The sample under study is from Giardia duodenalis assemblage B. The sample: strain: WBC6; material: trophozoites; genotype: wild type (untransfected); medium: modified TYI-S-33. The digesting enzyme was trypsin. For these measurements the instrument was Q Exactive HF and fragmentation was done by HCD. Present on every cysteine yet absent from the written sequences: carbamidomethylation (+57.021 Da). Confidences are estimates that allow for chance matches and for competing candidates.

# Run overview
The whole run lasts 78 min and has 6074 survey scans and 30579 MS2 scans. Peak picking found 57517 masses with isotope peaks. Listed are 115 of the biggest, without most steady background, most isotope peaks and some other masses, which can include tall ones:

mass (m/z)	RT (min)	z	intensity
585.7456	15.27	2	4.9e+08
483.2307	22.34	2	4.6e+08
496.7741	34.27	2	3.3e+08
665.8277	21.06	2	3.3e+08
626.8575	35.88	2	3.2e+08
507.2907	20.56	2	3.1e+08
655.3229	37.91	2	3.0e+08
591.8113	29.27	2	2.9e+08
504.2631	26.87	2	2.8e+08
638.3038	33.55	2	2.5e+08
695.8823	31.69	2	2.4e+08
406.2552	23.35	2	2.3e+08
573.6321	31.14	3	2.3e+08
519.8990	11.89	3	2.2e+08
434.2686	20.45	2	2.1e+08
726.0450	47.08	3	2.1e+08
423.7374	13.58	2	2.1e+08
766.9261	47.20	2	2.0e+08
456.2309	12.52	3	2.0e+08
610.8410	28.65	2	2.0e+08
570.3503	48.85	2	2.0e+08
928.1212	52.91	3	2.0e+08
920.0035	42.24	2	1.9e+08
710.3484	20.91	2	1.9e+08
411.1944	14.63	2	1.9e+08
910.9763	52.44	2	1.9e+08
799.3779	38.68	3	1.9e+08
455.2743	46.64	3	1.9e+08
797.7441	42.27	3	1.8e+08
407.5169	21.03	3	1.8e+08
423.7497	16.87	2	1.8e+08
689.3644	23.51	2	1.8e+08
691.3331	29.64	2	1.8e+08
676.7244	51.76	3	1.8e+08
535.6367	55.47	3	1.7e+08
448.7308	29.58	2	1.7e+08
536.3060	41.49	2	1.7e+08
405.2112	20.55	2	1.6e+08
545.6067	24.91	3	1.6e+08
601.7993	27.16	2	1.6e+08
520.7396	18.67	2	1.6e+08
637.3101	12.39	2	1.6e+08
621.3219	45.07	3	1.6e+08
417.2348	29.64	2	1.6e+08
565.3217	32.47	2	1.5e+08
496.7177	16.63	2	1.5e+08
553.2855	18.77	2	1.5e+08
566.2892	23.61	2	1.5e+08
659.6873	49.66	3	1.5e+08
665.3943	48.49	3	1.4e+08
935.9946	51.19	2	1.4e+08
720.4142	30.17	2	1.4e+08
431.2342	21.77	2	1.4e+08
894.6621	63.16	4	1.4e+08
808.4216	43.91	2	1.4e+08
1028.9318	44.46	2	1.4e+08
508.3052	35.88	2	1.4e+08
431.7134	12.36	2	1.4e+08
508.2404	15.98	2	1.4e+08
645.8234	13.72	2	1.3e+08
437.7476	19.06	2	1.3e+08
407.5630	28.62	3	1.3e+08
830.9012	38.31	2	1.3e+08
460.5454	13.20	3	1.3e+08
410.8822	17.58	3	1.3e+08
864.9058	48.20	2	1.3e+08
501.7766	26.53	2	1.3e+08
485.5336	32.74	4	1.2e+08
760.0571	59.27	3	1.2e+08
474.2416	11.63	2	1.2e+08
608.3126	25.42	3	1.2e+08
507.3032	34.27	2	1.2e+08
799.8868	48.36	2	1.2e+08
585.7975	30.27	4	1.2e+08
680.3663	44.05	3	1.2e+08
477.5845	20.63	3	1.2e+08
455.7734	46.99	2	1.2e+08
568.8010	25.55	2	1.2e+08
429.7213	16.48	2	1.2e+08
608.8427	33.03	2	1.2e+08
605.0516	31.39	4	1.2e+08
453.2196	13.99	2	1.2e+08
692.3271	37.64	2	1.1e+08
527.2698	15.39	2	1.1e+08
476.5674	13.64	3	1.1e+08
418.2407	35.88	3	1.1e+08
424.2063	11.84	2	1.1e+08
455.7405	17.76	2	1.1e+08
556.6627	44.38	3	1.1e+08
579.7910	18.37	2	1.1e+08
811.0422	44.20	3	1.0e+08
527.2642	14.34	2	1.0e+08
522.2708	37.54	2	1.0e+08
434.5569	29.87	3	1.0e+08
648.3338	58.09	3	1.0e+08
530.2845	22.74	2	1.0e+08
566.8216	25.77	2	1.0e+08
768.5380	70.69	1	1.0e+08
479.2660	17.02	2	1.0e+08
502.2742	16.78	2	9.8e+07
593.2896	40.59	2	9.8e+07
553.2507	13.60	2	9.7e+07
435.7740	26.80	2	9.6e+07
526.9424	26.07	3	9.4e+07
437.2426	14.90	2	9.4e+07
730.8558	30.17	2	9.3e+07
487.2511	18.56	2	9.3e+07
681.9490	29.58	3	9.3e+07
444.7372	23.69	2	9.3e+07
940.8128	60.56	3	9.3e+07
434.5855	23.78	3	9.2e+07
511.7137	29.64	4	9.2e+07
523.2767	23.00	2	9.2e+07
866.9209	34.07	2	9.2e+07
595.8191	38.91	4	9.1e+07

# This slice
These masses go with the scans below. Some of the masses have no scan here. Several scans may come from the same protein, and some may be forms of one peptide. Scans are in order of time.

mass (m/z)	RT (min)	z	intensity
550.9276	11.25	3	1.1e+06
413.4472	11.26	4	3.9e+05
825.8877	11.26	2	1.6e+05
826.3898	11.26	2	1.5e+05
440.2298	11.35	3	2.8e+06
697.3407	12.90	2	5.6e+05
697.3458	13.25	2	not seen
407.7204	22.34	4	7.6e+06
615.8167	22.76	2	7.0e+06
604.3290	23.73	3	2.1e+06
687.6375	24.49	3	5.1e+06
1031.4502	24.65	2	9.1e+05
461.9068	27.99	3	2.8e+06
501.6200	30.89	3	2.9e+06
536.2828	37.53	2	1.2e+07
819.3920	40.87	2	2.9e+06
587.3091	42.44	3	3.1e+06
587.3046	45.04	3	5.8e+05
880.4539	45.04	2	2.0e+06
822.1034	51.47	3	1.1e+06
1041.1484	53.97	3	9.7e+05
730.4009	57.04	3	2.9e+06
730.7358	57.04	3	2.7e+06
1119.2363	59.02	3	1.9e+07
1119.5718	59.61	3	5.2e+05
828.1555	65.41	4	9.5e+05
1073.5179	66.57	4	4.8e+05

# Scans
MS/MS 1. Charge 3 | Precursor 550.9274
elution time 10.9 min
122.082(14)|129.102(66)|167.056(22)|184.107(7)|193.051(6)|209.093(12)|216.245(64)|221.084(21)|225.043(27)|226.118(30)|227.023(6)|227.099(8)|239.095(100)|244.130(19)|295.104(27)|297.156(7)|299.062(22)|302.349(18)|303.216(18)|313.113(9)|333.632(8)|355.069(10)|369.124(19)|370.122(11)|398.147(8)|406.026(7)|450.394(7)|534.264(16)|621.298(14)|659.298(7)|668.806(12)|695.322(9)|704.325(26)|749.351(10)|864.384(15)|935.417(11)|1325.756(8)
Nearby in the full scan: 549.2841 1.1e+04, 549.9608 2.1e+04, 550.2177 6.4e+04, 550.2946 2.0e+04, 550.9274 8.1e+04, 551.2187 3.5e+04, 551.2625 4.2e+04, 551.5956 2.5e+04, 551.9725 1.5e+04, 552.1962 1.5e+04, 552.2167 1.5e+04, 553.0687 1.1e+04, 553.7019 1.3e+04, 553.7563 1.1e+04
Peptide candidates: {"DKAGTDKADQSGSQSR": "99%"}
Interpreted peaks: b2-H2O (226.118); b2-NH3 (227.099); b2 (244.130); b3-H2O (297.156); y5 (534.264); y6 (621.298); y13(2+) (668.806); b14(2+) (695.322); y14(2+) (704.325); y7 (749.351); y8 (864.384); y9 (935.417)

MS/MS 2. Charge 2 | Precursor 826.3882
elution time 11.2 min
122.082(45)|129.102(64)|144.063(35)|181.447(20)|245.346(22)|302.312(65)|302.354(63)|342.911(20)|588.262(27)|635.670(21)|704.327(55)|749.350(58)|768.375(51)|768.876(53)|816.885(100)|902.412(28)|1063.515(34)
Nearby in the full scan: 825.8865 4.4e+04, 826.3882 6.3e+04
Peptide candidates: {"DKAGTDKADQSGSQSR at M+1": "90%"}
Interpreted peaks: b6 (588.262); y14(2+) (704.327); y7 (749.350); y15(2+) (768.375); y15(2+) M+1 (768.876); p-H2O(2+) (816.885); b9 (902.412); y10 (1063.515)

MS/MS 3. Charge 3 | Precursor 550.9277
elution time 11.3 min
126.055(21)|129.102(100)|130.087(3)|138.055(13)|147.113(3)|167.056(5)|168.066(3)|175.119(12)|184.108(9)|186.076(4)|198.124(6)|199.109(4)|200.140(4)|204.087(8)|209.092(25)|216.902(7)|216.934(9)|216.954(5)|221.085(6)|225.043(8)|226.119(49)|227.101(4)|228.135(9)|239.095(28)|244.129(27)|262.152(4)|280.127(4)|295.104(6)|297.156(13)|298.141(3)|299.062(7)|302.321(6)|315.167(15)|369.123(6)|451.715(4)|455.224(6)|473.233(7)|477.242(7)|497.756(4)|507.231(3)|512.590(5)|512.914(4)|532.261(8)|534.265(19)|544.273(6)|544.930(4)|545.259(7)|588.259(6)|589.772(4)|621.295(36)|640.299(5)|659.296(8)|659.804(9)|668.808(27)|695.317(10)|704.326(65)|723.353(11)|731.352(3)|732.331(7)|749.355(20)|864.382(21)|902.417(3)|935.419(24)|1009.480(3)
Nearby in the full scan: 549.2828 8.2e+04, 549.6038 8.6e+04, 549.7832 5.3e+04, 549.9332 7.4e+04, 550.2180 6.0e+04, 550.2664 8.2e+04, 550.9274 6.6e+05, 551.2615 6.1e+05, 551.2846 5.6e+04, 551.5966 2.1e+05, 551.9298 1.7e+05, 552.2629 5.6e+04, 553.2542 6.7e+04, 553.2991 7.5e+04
The same precursor as scan 1 and at about the same time. Recurring here: scan 1's b14(2+), y5, y6, y7, y8, y9, y13(2+) and y14(2+).
Peptide candidates: {"DKAGTDKADQSGSQSR": "99%"}
Interpreted peaks: y1 (175.119); internal KA (200.140); b2-H2O (226.119); b2-NH3 (227.101); b2 (244.129); y2 (262.152); b3-H2O (297.156); b3-NH3 (298.141); b3 (315.167); b9(2+) (451.715); b5-H2O (455.224); b5 (473.233); y4 (477.242); b10-NH3(2+) (507.231); y10(2+) (532.261); y5 (534.265); b6 (588.259); y11(2+) (589.772); y6 (621.295); y12(2+) (640.299); y13-H2O(2+) (659.804); y13(2+) (668.808); b14(2+) (695.317); y14(2+) (704.326); y7-NH3 (732.331); y7 (749.355); y8 (864.382); b9 (902.417); y9 (935.419)

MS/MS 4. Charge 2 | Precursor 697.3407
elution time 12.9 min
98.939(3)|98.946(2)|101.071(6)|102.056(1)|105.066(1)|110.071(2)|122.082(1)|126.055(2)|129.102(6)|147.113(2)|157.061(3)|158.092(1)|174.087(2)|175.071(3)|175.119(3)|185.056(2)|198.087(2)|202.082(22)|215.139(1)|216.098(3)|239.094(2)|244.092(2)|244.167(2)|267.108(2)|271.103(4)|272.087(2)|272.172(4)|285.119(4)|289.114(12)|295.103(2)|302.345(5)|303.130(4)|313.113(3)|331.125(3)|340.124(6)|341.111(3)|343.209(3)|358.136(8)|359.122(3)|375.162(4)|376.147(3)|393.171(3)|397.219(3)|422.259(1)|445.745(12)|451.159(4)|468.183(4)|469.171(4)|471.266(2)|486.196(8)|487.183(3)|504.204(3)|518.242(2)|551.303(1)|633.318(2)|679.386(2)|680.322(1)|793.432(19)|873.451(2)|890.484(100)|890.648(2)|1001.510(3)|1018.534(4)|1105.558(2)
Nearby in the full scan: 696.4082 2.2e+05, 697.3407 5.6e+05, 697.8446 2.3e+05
Peptide candidates: {"SNSSQPPPQQAPR": "90%"}
Interpreted peaks: imm. Q (101.071); internal SS-H2O (157.061); y1-NH3 (158.092); a2 (174.087); internal SS (175.071); y1 (175.119); b2-NH3 (185.056); internal SQ-H2O (198.087); b2 (202.082); internal SQ (216.098); b3-H2O (271.103); b3-NH3 (272.087); y2 (272.172); internal SSQ-H2O (285.119); b3 (289.114); internal SSQ (303.130); y3 (343.209); b4-H2O (358.136); b4-NH3 (359.122); b4 (376.147); y7(2+) (397.219); y8(2+) (445.745); y4 (471.266); b5-H2O (486.196); b5-NH3 (487.183); b5 (504.204); y7 (793.432); y8-NH3 (873.451); y8 (890.484); y9-NH3 (1001.510); y9 (1018.534)

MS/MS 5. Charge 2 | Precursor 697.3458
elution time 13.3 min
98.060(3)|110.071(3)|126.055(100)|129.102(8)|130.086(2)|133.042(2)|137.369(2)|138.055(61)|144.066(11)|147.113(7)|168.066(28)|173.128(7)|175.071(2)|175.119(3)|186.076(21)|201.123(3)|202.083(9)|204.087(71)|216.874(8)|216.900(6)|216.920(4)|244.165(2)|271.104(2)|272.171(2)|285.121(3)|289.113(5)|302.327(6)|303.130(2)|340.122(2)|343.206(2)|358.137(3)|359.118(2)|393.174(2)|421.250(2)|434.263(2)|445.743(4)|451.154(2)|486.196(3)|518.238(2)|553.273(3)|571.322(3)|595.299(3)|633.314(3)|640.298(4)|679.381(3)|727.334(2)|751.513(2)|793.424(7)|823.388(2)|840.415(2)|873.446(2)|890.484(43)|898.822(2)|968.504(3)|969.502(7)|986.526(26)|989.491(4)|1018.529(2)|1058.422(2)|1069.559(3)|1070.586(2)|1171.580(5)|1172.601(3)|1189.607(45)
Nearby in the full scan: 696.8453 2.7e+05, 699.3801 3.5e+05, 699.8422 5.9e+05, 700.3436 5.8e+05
The same precursor as scan 4 and at about the same time. The peaks in common include scan 4's b3, y1, y2, y3, y7, y8, y8(2+) and y9.
Peptide candidates: {"SNSSQPPPQQAPR": "99%"}
Interpreted peaks: y1 (175.119); b2 (202.083); b3-H2O (271.104); y2 (272.171); b3 (289.113); y3 (343.206); b4-H2O (358.137); b4-NH3 (359.118); y8(2+) (445.743); b5-H2O (486.196); y7 (793.424); y8-NH3 (873.446); y8 (890.484); y9 (1018.529)

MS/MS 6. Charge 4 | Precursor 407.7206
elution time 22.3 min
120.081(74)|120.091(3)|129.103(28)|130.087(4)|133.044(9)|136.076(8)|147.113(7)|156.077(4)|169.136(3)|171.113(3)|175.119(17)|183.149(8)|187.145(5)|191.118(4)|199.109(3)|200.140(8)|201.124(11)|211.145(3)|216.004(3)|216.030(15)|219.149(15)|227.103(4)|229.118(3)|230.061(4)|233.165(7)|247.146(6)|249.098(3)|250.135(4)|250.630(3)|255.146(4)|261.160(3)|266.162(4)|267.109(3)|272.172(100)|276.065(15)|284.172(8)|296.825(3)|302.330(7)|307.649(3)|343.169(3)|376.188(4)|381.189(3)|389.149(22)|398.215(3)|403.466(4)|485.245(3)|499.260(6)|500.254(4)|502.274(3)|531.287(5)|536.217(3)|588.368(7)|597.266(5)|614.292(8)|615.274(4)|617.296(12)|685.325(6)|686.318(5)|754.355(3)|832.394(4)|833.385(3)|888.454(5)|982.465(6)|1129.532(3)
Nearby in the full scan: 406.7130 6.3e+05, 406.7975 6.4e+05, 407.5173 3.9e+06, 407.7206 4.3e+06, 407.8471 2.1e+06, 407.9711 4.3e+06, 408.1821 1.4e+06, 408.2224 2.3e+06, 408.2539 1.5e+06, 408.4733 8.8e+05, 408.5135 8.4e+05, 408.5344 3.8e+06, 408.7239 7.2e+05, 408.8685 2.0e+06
Peptide candidates: unknown
Part of the spectrum fits: CDLFADTNHK, 3+, precursor 407.52. Ions: y1 (147.113); b2 (276.065); y2 (284.172); b3 (389.149); y3 (398.215); y4 (499.260); b4 (536.217); y5 (614.292); y6 (685.325); y7 (832.394)

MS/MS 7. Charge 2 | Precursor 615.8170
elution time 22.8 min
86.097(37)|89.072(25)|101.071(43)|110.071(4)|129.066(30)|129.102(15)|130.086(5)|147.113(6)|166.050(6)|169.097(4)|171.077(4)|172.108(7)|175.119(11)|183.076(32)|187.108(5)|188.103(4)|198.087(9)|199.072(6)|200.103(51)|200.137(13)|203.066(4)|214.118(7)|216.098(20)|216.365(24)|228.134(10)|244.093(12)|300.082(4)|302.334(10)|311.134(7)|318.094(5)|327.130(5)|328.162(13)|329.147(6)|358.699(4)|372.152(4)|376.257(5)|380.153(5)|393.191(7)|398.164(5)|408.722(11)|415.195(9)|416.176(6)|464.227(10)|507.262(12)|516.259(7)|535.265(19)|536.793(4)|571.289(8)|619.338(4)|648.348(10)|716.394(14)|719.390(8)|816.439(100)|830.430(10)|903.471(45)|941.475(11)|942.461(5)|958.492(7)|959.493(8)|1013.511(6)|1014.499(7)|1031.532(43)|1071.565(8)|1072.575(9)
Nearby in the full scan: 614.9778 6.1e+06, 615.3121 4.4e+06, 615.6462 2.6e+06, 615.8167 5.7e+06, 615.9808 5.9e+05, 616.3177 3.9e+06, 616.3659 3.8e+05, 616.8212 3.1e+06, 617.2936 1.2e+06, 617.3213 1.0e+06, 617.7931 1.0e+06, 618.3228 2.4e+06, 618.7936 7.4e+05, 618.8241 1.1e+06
Peptide candidates: {"AQQSPALAASMR": "99%"}
Interpreted peaks: imm. L/I (86.097); imm. Q (101.071); internal PA (169.097); a2 (172.108); y1 (175.119); b2-NH3 (183.076); internal QS-CO (188.103); internal QS-H2O (198.087); b2 (200.103); internal QS (216.098); b3-NH3 (311.134); b3 (328.162); y3 (393.191); b4-NH3 (398.164); y8(2+) (408.722); b4 (415.195); y4 (464.227); y10-H2O(2+) (507.262); y5 (535.265); y11-H2O(2+) (571.289); y6 (648.348); y7 (719.390); y8 (816.439); y9 (903.471); y10-H2O (1013.511); y10-NH3 (1014.499); y10 (1031.532)

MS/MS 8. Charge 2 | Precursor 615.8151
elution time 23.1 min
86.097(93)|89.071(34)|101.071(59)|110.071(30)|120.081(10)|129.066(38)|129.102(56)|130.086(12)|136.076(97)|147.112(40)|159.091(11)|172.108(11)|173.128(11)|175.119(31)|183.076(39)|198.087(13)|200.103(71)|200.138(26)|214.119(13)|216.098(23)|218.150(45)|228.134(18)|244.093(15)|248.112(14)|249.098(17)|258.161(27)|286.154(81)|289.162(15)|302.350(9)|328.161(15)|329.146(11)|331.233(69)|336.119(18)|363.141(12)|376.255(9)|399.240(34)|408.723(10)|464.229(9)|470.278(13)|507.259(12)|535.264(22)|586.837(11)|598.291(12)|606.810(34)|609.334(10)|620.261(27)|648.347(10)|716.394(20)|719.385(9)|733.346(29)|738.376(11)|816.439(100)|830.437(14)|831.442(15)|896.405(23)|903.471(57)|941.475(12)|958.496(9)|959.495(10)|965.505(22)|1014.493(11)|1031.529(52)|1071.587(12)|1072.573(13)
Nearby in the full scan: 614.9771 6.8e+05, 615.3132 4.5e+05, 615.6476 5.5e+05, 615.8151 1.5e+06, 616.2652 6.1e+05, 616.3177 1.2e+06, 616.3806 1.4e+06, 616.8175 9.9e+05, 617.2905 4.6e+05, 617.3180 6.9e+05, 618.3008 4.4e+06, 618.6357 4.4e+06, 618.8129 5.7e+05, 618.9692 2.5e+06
The same precursor as scan 7 and at about the same time. Shared peaks include that scan's y4, y5, y6, y7, y8, y8(2+), y9 and y10.
Peptide candidates: {"AQQSPALAASMR": "99%"}
Interpreted peaks: imm. L/I (86.097); imm. Q (101.071); a2 (172.108); y1 (175.119); b2-NH3 (183.076); b2 (200.103); b3 (328.161); y8(2+) (408.723); y4 (464.229); y10-H2O(2+) (507.259); y5 (535.264); p-H2O(2+) (606.810); y6 (648.347); y7 (719.385); y8 (816.439); y9 (903.471); y10-NH3 (1014.493); y10 (1031.529)

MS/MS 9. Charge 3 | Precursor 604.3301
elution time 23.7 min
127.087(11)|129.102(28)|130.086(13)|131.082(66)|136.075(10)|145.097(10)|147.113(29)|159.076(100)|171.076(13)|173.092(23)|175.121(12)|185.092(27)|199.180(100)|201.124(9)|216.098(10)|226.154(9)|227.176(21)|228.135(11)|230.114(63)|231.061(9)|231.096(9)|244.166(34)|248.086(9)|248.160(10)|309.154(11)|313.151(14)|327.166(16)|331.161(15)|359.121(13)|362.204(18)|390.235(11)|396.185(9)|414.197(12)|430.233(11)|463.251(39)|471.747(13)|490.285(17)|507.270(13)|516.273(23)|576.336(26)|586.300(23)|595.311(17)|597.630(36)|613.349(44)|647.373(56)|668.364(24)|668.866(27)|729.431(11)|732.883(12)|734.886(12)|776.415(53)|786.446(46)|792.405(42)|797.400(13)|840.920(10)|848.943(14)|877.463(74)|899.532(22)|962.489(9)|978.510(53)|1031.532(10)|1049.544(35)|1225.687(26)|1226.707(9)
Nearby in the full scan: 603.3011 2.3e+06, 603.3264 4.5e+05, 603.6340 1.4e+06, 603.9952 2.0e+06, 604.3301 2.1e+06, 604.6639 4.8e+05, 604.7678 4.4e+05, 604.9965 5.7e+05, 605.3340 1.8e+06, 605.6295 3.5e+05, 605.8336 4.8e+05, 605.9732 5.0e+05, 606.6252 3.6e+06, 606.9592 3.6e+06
Peptide candidates: {"IIDDQPTQLGPNKGSVK at M+1": "99%"}
Interpreted peaks: y1-H2O (129.102); y1-NH3 (130.086); y1 (147.113); a2 (199.180); b2 (227.176); internal QPT-H2O (309.154); internal QPT (327.166); internal DDQ (359.121); y4 (390.235); y12(2+) (613.349); y13-NH3(2+) (668.866); y7 (729.431); y14(2+) (734.886); y8 (786.446); y15(2+) (792.405); y16(2+) (848.943); y9 (899.532); y12 (1225.687)

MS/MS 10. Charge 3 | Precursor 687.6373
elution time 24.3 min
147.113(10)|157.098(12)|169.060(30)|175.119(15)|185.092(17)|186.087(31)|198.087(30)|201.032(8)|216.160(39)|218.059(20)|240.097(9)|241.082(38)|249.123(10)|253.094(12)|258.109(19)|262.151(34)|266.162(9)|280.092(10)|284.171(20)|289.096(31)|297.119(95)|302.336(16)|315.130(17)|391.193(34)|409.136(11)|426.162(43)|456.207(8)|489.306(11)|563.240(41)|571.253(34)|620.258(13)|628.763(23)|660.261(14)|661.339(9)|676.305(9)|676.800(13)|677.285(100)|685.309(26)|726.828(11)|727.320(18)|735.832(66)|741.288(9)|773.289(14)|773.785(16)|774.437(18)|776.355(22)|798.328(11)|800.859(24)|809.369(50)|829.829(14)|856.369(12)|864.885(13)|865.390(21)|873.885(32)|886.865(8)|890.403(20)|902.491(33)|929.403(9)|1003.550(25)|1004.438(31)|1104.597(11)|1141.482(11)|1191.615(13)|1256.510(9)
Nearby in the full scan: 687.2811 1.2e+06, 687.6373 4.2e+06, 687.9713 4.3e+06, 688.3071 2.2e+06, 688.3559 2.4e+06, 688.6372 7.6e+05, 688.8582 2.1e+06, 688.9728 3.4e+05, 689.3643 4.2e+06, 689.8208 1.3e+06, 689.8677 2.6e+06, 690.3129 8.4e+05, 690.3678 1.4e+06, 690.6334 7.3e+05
Peptide candidates: {"EGQEFTLDHNNVNGDESR": "99%"}
Interpreted peaks: b2-H2O (169.060); y1 (175.119); internal GQ (186.087); internal QE-H2O (240.097); internal FT (249.123); internal DH (253.094); internal QE (258.109); y2 (262.151); b3-H2O (297.119); b3 (315.130); y3 (391.193); b4-H2O (426.162); y5 (563.240); y10(2+) (571.253); y11-NH3(2+) (620.258); y11(2+) (628.763); y6-NH3 (660.261); y12-H2O(2+) (676.305); y12-NH3(2+) (676.800); y6 (677.285); y12(2+) (685.309); y13-H2O(2+) (726.828); y13-NH3(2+) (727.320); y13(2+) (735.832); y7 (776.355); y14-NH3(2+) (800.859); y14(2+) (809.369); y15-H2O(2+) (864.885); y15-H2O(2+) M+1 (865.390); y15(2+) (873.885); y8 (890.403); y16-NH3(2+) (929.403); y9 (1004.438); y10 (1141.482); y11 (1256.510)

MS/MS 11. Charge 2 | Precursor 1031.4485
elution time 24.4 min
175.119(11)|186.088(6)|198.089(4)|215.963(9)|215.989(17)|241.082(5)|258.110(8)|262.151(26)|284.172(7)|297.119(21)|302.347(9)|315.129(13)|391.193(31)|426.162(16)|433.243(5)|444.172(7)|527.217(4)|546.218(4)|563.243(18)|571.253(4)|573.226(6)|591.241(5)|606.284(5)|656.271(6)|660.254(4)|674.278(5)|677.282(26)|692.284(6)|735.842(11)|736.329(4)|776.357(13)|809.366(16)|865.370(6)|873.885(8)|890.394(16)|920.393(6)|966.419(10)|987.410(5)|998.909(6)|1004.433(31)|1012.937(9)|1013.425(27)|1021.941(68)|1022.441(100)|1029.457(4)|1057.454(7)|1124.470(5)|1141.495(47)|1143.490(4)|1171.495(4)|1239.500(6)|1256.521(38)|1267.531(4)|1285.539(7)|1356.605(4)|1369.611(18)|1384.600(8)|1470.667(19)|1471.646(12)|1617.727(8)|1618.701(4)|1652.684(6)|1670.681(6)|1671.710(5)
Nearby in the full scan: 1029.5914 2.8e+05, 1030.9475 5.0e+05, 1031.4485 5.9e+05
Peptide candidates: {"EGQEFTLDHNNVNGDESR at M+1": "99%"}
Interpreted peaks: y1 (175.119); internal GQ (186.088); internal QE (258.110); y2 (262.151); b3-H2O (297.119); b3 (315.129); y3 (391.193); b4-H2O (426.162); b4 (444.172); y5-NH3 (546.218); y5 (563.243); y10(2+) (571.253); b5-H2O (573.226); b5 (591.241); y6-NH3 (660.254); b6-H2O (674.278); y6 (677.282); b6 (692.284); y13(2+) (735.842); y7 (776.357); y14(2+) (809.366); y15-NH3(2+) (865.370); y15(2+) (873.885); y8 (890.394); b8 (920.393); y17(2+) (966.419); y9-NH3 (987.410); y9 (1004.433); p-H2O(2+) (1021.941); p-NH3(2+) (1022.441); a9 (1029.457); b9 (1057.454); y10-NH3 (1124.470); y10 (1141.495); b10 (1171.495); y11-NH3 (1239.500); y11 (1256.521); b11-H2O (1267.531); b11 (1285.539); y12 (1369.611); b12 (1384.600); y13 (1470.667); y14 (1617.727); b15-H2O (1652.684); b15 (1670.681)

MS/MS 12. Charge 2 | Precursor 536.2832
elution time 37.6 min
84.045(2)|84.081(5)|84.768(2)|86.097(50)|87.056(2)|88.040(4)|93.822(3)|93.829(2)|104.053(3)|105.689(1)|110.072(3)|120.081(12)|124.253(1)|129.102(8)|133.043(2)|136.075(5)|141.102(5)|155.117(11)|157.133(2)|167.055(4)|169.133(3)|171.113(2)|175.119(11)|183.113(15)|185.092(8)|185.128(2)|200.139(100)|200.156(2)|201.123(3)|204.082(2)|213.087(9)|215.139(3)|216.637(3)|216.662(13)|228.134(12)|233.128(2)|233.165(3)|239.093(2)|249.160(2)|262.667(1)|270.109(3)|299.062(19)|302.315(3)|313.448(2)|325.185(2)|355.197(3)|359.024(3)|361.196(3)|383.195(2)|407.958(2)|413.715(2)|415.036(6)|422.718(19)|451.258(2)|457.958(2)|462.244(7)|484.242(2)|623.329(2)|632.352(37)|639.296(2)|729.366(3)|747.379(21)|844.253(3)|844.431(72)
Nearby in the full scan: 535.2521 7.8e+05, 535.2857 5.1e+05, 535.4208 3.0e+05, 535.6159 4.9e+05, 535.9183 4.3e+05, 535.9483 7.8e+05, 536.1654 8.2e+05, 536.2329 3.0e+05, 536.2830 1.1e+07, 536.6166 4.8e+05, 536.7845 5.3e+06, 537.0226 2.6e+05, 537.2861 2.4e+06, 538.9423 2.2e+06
Peptide candidates: {"NLPDGLTWR": "99%"}
Interpreted peaks: imm. L/I (86.097); a1 (87.056); imm. D (88.040); internal GL (171.113); y1 (175.119); internal PD-CO (185.092); a2 (200.139); internal PD (213.087); internal LT (215.139); b2 (228.134); internal PDG (270.109); b3 (325.185); y2 (361.196); y7-H2O(2+) (413.715); y7(2+) (422.718); y3 (462.244); internal PDGLT (484.242); y5 (632.352); y6-H2O (729.366); y6 (747.379); y7 (844.431)

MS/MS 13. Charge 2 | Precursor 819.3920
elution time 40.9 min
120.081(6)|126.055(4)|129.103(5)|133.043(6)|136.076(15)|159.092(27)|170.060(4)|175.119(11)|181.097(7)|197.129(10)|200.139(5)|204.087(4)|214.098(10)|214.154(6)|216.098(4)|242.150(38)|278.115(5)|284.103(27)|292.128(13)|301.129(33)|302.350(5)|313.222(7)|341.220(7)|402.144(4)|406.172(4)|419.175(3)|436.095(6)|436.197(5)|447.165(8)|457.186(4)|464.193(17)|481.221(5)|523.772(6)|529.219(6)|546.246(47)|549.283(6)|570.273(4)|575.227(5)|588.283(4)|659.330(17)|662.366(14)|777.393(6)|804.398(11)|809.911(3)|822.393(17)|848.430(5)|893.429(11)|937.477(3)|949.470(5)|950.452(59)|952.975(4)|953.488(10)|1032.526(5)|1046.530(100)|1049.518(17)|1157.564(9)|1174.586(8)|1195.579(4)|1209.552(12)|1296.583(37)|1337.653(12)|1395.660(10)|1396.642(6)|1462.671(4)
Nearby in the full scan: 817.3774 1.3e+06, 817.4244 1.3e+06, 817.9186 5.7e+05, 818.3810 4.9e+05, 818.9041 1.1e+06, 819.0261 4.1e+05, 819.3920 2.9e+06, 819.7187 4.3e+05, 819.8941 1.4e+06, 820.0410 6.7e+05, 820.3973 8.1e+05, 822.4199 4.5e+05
Peptide candidates: {"WNYQPTADILCTR": "99%"}
Interpreted peaks: imm. C(cam) (133.043); imm. Y (136.076); imm. W (159.092); y1 (175.119); internal NY (278.115); b2-NH3 (284.103); internal YQ (292.128); b2 (301.129); internal NYQ (406.172); y3-NH3 (419.175); y3 (436.197); b3-NH3 (447.165); b3 (464.193); y9(2+) (523.772); y4 (549.283); b4-NH3 (575.227); y5 (662.366); y6 (777.393); y7 (848.430); y8 (949.470); y9 (1046.530); y10-NH3 (1157.564); y10 (1174.586); y11 (1337.653)
Probable co-eluting peptide: GALVSCVGAYLPNCR, 2+, precursor 818.91. Ions: b3 (242.150); b4 (341.220); y4 (546.246); b6 (588.283); y5 (659.330); y6 (822.393); y7 (893.429); y8 (950.452); y9 (1049.518); y10 (1209.552); y11 (1296.583); y12 (1395.660)

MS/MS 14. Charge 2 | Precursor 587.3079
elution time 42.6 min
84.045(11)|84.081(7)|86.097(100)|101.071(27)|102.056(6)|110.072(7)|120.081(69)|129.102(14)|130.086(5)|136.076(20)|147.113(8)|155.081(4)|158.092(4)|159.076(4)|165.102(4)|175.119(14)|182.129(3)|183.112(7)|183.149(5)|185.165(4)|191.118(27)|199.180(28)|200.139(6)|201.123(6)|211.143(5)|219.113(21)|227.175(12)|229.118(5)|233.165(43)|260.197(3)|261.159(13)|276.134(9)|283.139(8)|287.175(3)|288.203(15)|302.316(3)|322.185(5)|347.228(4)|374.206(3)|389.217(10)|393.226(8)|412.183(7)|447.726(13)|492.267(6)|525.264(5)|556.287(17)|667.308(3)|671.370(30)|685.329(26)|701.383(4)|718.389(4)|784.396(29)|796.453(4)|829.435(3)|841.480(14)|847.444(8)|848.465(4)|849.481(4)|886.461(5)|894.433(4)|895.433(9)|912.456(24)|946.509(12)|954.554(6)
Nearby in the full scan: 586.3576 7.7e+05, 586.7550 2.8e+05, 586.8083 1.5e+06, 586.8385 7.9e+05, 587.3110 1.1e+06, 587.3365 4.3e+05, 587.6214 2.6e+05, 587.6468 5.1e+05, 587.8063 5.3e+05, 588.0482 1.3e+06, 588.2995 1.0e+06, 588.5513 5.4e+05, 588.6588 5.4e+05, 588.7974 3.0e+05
Peptide candidates: {"LFQVEYAFR at M+1": "99%"}
Interpreted peaks: imm. E-H2O (84.045); imm. L/I (86.097); imm. Q (101.071); imm. E (102.056); imm. F (120.081); imm. Y (136.076); y1-NH3 (158.092); y1 (175.119); internal AF-CO (191.118); internal VE-CO (201.123); internal AF (219.113); internal VE (229.118); a2 (233.165); b2 (261.159); internal FQ (276.134); y2 (322.185); b3 (389.217); y3 (393.226); y7-H2O(2+) (447.726); y4 (556.287); y5 (685.329); y6 (784.396); y7-NH3 (895.433); y7 (912.456)

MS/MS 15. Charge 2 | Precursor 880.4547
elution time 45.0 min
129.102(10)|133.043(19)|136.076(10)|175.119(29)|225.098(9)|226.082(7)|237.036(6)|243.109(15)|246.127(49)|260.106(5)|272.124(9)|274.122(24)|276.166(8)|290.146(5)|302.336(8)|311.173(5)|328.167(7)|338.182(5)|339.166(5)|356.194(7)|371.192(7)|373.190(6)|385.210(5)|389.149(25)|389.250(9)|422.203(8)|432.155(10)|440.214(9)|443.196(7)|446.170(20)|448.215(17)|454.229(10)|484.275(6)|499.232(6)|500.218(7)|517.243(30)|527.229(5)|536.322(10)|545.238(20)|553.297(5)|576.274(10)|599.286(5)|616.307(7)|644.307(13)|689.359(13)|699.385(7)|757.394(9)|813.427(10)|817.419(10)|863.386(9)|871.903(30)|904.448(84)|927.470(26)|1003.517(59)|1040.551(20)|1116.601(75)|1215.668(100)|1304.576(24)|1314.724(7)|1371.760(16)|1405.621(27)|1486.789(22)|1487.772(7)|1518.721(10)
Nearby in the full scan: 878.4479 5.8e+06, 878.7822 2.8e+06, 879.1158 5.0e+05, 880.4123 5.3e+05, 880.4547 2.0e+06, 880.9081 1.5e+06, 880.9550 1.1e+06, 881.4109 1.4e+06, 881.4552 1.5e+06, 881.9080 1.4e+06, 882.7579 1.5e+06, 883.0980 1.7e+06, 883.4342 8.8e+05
Peptide candidates: {"CLDGVVLVSQLQSADR": "99%"}
Interpreted peaks: a1 (133.043); y1 (175.119); a2 (246.127); internal DGV (272.124); b2 (274.122); y2 (290.146); internal DGVV (371.192); internal LDGV (385.210); b3 (389.149); b4 (446.170); y4 (448.215); a5 (517.243); b5-H2O (527.229); b5 (545.238); y5 (576.274); b6 (644.307); y6 (689.359); b7 (757.394); y7 (817.419); y8 (904.448); y9 (1003.517); y10 (1116.601); y11 (1215.668); y13 (1371.760); y14 (1486.789)

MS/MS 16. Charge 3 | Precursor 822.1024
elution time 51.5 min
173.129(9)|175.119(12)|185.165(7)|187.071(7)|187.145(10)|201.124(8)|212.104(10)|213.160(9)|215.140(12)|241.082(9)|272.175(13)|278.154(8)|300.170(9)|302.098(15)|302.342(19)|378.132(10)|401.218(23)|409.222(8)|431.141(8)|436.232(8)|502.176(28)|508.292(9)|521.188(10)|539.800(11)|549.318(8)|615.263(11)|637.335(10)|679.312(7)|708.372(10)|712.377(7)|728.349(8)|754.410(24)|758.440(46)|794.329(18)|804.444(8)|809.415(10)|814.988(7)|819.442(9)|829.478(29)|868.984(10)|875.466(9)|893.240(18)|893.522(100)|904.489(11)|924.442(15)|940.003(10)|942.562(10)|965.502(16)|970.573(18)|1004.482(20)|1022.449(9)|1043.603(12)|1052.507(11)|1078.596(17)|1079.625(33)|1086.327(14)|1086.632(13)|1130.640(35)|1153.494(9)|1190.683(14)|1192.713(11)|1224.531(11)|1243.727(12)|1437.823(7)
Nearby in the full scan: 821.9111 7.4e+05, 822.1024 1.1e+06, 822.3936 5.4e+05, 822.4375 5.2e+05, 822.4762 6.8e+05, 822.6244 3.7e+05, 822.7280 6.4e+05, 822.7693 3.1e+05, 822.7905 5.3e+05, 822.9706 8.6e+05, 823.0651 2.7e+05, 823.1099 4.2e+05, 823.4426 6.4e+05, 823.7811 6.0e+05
Peptide candidates: {"DGEEAILVEAGSTISVPHTLNALK": "90%"}
Interpreted peaks: b3 (302.098); b4 (431.141); b5 (502.176); b6 (615.263); b7 (728.349); b8-H2O (809.415); y16(2+) (819.442); y17(2+) (868.984); y8 (893.522); y10 (1079.625); y11 (1192.713); y14 (1437.823)

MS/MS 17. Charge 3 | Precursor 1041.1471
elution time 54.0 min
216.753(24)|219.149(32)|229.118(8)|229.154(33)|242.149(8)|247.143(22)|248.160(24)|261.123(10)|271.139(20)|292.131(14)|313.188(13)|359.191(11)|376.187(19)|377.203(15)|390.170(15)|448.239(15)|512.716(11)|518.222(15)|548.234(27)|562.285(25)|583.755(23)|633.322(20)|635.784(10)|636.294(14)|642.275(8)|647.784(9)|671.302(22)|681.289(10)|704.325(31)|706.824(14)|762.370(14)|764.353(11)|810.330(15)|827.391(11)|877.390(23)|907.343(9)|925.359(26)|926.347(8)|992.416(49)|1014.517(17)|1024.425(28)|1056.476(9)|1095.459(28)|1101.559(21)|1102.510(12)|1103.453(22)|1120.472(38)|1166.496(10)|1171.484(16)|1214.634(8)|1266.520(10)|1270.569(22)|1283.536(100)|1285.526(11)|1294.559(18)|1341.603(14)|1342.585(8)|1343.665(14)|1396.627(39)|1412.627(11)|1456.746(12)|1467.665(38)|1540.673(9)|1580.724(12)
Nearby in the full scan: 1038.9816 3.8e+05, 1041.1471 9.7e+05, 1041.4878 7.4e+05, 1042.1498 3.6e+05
Peptide candidates: unassigned
Part of the spectrum fits: FVPYEQYEDVAAQLAIYQDDEANAETK, 3+, precursor 1040.82. Ions: b2 (247.143); y2 (248.160); y3 (377.203); y4 (448.239); y5 (562.285); y6 (633.322); y8 (877.390); y9 (992.416); y10 (1120.472); b10 (1270.569); y11 (1283.536); b11 (1341.603); y12 (1396.627); y13 (1467.665)

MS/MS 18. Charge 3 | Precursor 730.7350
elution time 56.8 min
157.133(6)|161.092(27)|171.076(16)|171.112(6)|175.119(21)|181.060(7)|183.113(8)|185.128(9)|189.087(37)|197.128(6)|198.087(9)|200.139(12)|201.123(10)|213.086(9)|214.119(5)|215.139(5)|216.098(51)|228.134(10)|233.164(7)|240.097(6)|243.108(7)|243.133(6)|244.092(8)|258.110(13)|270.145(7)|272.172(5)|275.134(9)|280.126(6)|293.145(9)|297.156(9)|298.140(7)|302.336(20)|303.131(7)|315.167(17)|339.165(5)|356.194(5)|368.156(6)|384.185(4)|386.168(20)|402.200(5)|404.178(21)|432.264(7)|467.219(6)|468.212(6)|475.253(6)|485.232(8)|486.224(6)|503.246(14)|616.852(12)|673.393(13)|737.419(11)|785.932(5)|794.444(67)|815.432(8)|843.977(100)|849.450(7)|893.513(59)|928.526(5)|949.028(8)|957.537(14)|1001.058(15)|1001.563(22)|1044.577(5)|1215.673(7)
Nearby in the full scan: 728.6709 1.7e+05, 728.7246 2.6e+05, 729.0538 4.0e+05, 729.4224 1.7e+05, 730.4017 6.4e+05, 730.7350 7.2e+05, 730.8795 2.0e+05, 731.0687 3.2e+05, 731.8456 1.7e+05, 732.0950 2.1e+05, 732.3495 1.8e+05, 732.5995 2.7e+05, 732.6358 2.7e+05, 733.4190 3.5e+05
Peptide candidates: {"TSSQVVNQLSTVLASLETRR at M+1": "99%"}
Interpreted peaks: internal LA-CO (157.133); a2 (161.092); b2-H2O (171.076); y1 (175.119); internal LS-H2O (183.113); internal LA (185.128); b2 (189.087); internal SQ-H2O (198.087); internal QV-CO (200.139); internal LS (201.123); internal VN (214.119); internal LE-CO (215.139); internal SQ (216.098); internal QV (228.134); internal NQ (243.108); internal LE (243.133); b3-H2O (258.110); internal SQV-H2O (297.156); internal SSQ (303.131); internal SQV (315.167); internal NQL (356.194); b4-H2O (386.168); internal SSQV (402.200); b4 (404.178); y3 (432.264); a5 (475.253); b5-H2O (485.232); b5-NH3 (486.224); b5 (503.246); y11(2+) (616.852); y12(2+) (673.393); y13(2+) (737.419); y14-NH3(2+) (785.932); y14(2+) (794.444); y7-NH3 (815.432); y15(2+) (843.977); y16(2+) (893.513); y8-NH3 (928.526); y17-NH3(2+) (949.028); y17(2+) (957.537); y18(2+) (1001.058); y18(2+) M+1 (1001.563); y19(2+) (1044.577); y11-NH3 (1215.673)

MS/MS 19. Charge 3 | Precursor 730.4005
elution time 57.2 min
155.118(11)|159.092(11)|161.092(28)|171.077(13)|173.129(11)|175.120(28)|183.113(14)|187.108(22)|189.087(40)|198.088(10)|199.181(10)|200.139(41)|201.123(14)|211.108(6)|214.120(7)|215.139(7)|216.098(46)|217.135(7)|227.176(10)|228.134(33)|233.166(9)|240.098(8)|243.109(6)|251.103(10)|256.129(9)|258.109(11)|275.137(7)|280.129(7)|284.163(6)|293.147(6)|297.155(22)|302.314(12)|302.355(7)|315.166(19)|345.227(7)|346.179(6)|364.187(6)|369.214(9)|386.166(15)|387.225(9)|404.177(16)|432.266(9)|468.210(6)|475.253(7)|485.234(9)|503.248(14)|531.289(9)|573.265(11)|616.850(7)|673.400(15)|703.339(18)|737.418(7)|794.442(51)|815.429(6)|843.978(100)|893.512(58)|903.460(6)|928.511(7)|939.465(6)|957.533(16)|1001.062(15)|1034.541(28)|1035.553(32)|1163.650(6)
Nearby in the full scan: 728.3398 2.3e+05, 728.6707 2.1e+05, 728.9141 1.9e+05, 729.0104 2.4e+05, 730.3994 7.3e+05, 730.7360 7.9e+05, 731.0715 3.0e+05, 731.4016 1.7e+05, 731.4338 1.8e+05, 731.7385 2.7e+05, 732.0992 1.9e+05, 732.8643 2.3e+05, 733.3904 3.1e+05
Peptide candidates: {"TSSQVVNQLSTVLASLETRR": "99%"}
Interpreted peaks: a2 (161.092); b2-H2O (171.077); internal LS-CO (173.129); y1 (175.120); internal LS-H2O (183.113); b2 (189.087); internal SQ-H2O (198.088); internal QV-CO (200.139); internal LS (201.123); internal VN (214.120); internal SQ (216.098); internal QV (228.134); internal NQ (243.109); b3-H2O (258.109); internal SQV-H2O (297.155); internal SQV (315.166); b4-H2O (386.166); b4 (404.177); y3 (432.266); a5 (475.253); b5-H2O (485.234); b5 (503.248); y11(2+) (616.850); y12(2+) (673.400); y13(2+) (737.418); y14(2+) (794.442); y7-NH3 (815.429); y15(2+) (843.978); y16(2+) (893.512); y8-NH3 (928.511); y17(2+) (957.533); y18(2+) (1001.062); y19-H2O(2+) (1035.553)

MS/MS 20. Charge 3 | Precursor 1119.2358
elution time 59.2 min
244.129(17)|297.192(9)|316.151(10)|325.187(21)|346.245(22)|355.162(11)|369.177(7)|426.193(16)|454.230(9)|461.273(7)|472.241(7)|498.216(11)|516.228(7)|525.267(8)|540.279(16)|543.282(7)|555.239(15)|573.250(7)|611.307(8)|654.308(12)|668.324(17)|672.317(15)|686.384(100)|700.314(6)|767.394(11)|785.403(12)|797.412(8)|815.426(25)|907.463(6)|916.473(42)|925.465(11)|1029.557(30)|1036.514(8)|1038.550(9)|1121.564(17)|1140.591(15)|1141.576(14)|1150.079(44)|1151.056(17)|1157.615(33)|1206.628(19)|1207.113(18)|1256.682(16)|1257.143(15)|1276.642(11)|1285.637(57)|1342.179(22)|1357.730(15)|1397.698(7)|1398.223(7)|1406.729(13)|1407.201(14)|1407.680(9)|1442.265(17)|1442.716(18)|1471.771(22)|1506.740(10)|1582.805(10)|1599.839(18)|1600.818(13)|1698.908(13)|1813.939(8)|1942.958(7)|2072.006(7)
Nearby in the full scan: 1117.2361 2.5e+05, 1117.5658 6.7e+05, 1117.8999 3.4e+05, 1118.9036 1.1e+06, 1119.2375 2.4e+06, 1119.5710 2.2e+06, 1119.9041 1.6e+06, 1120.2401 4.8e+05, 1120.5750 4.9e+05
Peptide candidates: {"GVSVEAELGTLGGIEEDVQNTVQLTEPQDAKK at M+1": "99%"}
Interpreted peaks: b3 (244.129); internal SVE (316.151); b4-H2O (325.187); y3 (346.245); internal EPQ (355.162); b5-H2O (454.230); y4 (461.273); b5 (472.241); b6-H2O (525.267); internal PQDAK (540.279); b6 (543.282); b7-H2O (654.308); b7 (672.317); y6 (686.384); b8-H2O (767.394); b8 (785.403); y7-H2O (797.412); y7 (815.426); y16(2+) (907.463); y8 (916.473); b10-H2O (925.465); y9 (1029.557); y18(2+) (1036.514); b11-H2O (1038.550); y20(2+) (1121.564); y10-NH3 (1140.591); y21-NH3(2+) (1141.576); y21(2+) (1150.079); y10 (1157.615); y22(2+) (1206.628); y11 (1256.682); y23(2+) (1257.143); y24-H2O(2+) (1276.642); y24(2+) (1285.637); y25(2+) (1342.179); y12 (1357.730); y26-H2O(2+) (1397.698); y26-NH3(2+) (1398.223); y26(2+) (1406.729); y13 (1471.771); y28(2+) (1506.740); y14-NH3 (1582.805); y14 (1599.839); y15 (1698.908); y16 (1813.939); y17 (1942.958); y18 (2072.006)

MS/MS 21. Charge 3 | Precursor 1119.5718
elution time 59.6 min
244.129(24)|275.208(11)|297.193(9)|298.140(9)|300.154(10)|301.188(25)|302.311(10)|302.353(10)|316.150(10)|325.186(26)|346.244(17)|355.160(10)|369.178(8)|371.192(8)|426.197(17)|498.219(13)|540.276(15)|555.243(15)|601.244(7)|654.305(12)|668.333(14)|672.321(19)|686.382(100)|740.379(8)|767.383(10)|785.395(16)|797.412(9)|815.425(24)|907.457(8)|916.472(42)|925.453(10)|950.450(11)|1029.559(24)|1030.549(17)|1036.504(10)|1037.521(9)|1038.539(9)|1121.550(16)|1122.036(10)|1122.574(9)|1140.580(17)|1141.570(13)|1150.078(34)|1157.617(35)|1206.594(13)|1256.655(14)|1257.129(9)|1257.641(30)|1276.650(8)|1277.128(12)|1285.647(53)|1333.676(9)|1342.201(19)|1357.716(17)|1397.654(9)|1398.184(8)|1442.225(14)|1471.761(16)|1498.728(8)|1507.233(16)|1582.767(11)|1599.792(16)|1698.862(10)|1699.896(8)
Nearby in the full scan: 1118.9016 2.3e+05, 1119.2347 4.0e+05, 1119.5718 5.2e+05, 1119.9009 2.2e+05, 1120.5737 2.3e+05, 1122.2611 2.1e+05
Peptide candidates: {"GVSVEAELGTLGGIEEDVQNTVQLTEPQDAKK at M+2": "99%"}
Interpreted peaks: b3 (244.129); y2 (275.208); internal SVE-H2O (298.140); internal VEA (300.154); internal SVE (316.150); b4-H2O (325.186); y3 (346.244); internal EPQ (355.160); internal AELG (371.192); internal PQDAK (540.276); b7-H2O (654.305); b7 (672.321); y6 (686.382); b8-H2O (767.383); b8 (785.395); y7-H2O (797.412); y7 (815.425); y16(2+) (907.457); y8 (916.472); b10-H2O (925.453); y9 (1029.559); y18(2+) (1036.504); b11-H2O (1038.539); y20(2+) (1121.550); y10-NH3 (1140.580); y21-NH3(2+) (1141.570); y21(2+) (1150.078); y10 (1157.617); y22(2+) (1206.594); y23(2+) (1257.129); y23(2+) M+1 (1257.641); y24-H2O(2+) (1276.650); y24-NH3(2+) (1277.128); y24(2+) (1285.647); y25-NH3(2+) (1333.676); y25(2+) (1342.201); y12 (1357.716); y26-NH3(2+) (1398.184); y27(2+) (1442.225); y13 (1471.761); y30(2+) (1599.792)

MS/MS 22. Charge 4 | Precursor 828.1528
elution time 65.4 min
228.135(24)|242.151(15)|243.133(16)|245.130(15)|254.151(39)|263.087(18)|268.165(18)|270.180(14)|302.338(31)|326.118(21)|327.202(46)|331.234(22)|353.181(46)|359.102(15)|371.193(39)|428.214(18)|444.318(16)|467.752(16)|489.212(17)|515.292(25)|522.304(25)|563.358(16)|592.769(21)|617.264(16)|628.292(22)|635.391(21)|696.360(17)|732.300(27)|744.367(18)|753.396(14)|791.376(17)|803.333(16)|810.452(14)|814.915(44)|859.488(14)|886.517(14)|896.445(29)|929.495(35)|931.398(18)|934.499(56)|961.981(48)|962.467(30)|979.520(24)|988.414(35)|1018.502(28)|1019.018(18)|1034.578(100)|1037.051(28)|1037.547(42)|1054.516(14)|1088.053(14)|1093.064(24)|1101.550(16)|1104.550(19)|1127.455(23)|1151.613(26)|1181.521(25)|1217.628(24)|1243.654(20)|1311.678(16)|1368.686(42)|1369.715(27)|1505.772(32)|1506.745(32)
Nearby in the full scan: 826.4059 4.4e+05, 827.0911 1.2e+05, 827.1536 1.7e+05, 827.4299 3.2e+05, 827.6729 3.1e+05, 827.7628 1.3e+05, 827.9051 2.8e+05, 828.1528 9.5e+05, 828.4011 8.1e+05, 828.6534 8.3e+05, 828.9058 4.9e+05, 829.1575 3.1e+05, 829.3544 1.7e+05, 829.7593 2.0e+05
Peptide candidates: {"QSCLQDAQGLTALMYAADQGHYEIAELLAK at M+1": "98%"}
Interpreted peaks: y3 (331.234); b3-NH3 (359.102); internal LQDA (428.214); y4 (444.318); b4 (489.212); b5 (617.264); b6 (732.300); b7 (803.333); y15(2+) (814.915); y8 (886.517); y16(2+) (896.445); b8 (931.398); y17(2+) (961.981); b9 (988.414); y18(2+) (1018.502); y20(2+) (1104.550); y11 (1243.654)

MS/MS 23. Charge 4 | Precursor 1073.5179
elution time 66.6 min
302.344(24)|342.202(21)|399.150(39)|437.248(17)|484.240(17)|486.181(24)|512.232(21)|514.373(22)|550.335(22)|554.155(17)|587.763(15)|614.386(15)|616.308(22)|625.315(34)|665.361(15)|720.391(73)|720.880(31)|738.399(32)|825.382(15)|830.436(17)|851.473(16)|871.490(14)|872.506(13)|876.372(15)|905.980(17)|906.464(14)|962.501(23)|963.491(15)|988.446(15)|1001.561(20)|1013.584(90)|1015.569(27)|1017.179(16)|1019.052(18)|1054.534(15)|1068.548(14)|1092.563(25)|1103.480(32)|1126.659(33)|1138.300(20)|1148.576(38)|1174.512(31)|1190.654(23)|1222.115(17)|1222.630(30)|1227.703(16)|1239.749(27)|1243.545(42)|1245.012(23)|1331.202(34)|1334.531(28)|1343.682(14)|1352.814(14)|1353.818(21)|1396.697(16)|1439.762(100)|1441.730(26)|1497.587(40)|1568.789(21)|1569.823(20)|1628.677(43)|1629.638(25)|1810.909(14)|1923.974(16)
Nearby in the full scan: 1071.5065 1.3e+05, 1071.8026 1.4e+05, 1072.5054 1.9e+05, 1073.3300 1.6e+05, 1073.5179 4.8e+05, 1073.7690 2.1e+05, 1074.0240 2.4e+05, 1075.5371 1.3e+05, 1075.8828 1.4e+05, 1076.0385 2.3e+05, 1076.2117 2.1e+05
Peptide candidates: {"HSVLLDCYDACYMPADDLLLLELEPGFHETAADLLLR at M+2": "99%"}
Interpreted peaks: y6-NH3(2+) (342.202); internal PADD (399.150); b4 (437.248); internal PADDL (512.232); y4 (514.373); b5 (550.335); internal DCYD (554.155); b10(2+) (587.763); internal PADDLL (625.315); b6 (665.361); y13(2+) (720.391); b7 (825.382); y8 (872.506); y16(2+) (905.980); y17(2+) (962.501); b8 (988.446); y9 (1001.561); y18(2+) (1019.052); b9 (1103.480); b10 (1174.512); y24(2+) (1331.202); b11 (1334.531); y13 (1439.762); b12 (1497.587); y14 (1568.789); b13 (1628.677); y16 (1810.909)

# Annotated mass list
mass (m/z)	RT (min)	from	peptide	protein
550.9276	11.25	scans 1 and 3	DKAGTDKADQSGSQSR	-
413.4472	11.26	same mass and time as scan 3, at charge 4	DKAGTDKADQSGSQSR	-
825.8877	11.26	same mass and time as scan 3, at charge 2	DKAGTDKADQSGSQSR	-
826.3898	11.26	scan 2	DKAGTDKADQSGSQSR at M+1	-
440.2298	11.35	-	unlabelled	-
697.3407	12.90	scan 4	SNSSQPPPQQAPR	-
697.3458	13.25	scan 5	SNSSQPPPQQAPR	-
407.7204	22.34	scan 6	unlabelled	-
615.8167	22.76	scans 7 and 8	AQQSPALAASMR	-
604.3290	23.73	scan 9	IIDDQPTQLGPNKGSVK at M+1	-
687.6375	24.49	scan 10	EGQEFTLDHNNVNGDESR	-
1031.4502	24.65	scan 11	EGQEFTLDHNNVNGDESR at M+1	-
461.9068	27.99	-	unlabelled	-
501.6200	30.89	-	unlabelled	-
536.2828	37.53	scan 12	NLPDGLTWR	-
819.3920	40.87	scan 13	WNYQPTADILCTR	20S proteasome alpha subunit 1 (A0A132P0I6)
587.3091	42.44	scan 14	LFQVEYAFR at M+1	20S proteasome alpha subunit 1 (A0A132P0I6)
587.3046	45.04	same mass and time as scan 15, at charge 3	CLDGVVLVSQLQSADR	20S proteasome alpha subunit 1 (A0A132P0I6)
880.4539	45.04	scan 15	CLDGVVLVSQLQSADR	20S proteasome alpha subunit 1 (A0A132P0I6)
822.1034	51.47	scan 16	DGEEAILVEAGSTISVPHTLNALK	-
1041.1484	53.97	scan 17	unlabelled	-
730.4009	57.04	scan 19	TSSQVVNQLSTVLASLETRR	-
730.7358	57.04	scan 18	TSSQVVNQLSTVLASLETRR at M+1	-
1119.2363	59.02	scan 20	GVSVEAELGTLGGIEEDVQNTVQLTEPQDAKK at M+1	-
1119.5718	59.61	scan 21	GVSVEAELGTLGGIEEDVQNTVQLTEPQDAKK at M+2	-
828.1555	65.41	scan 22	QSCLQDAQGLTALMYAADQGHYEIAELLAK at M+1	-
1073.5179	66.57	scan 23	HSVLLDCYDACYMPADDLLLLELEPGFHETAADLLLR at M+2	-

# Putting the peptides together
- Scans 13, 14 and 15: 3 peptides of 20S proteasome alpha subunit 1 (QR46_0168, A0A132P0I6). These scans cover residues 20-28, 42-57 and 103-115 of its 247 residues.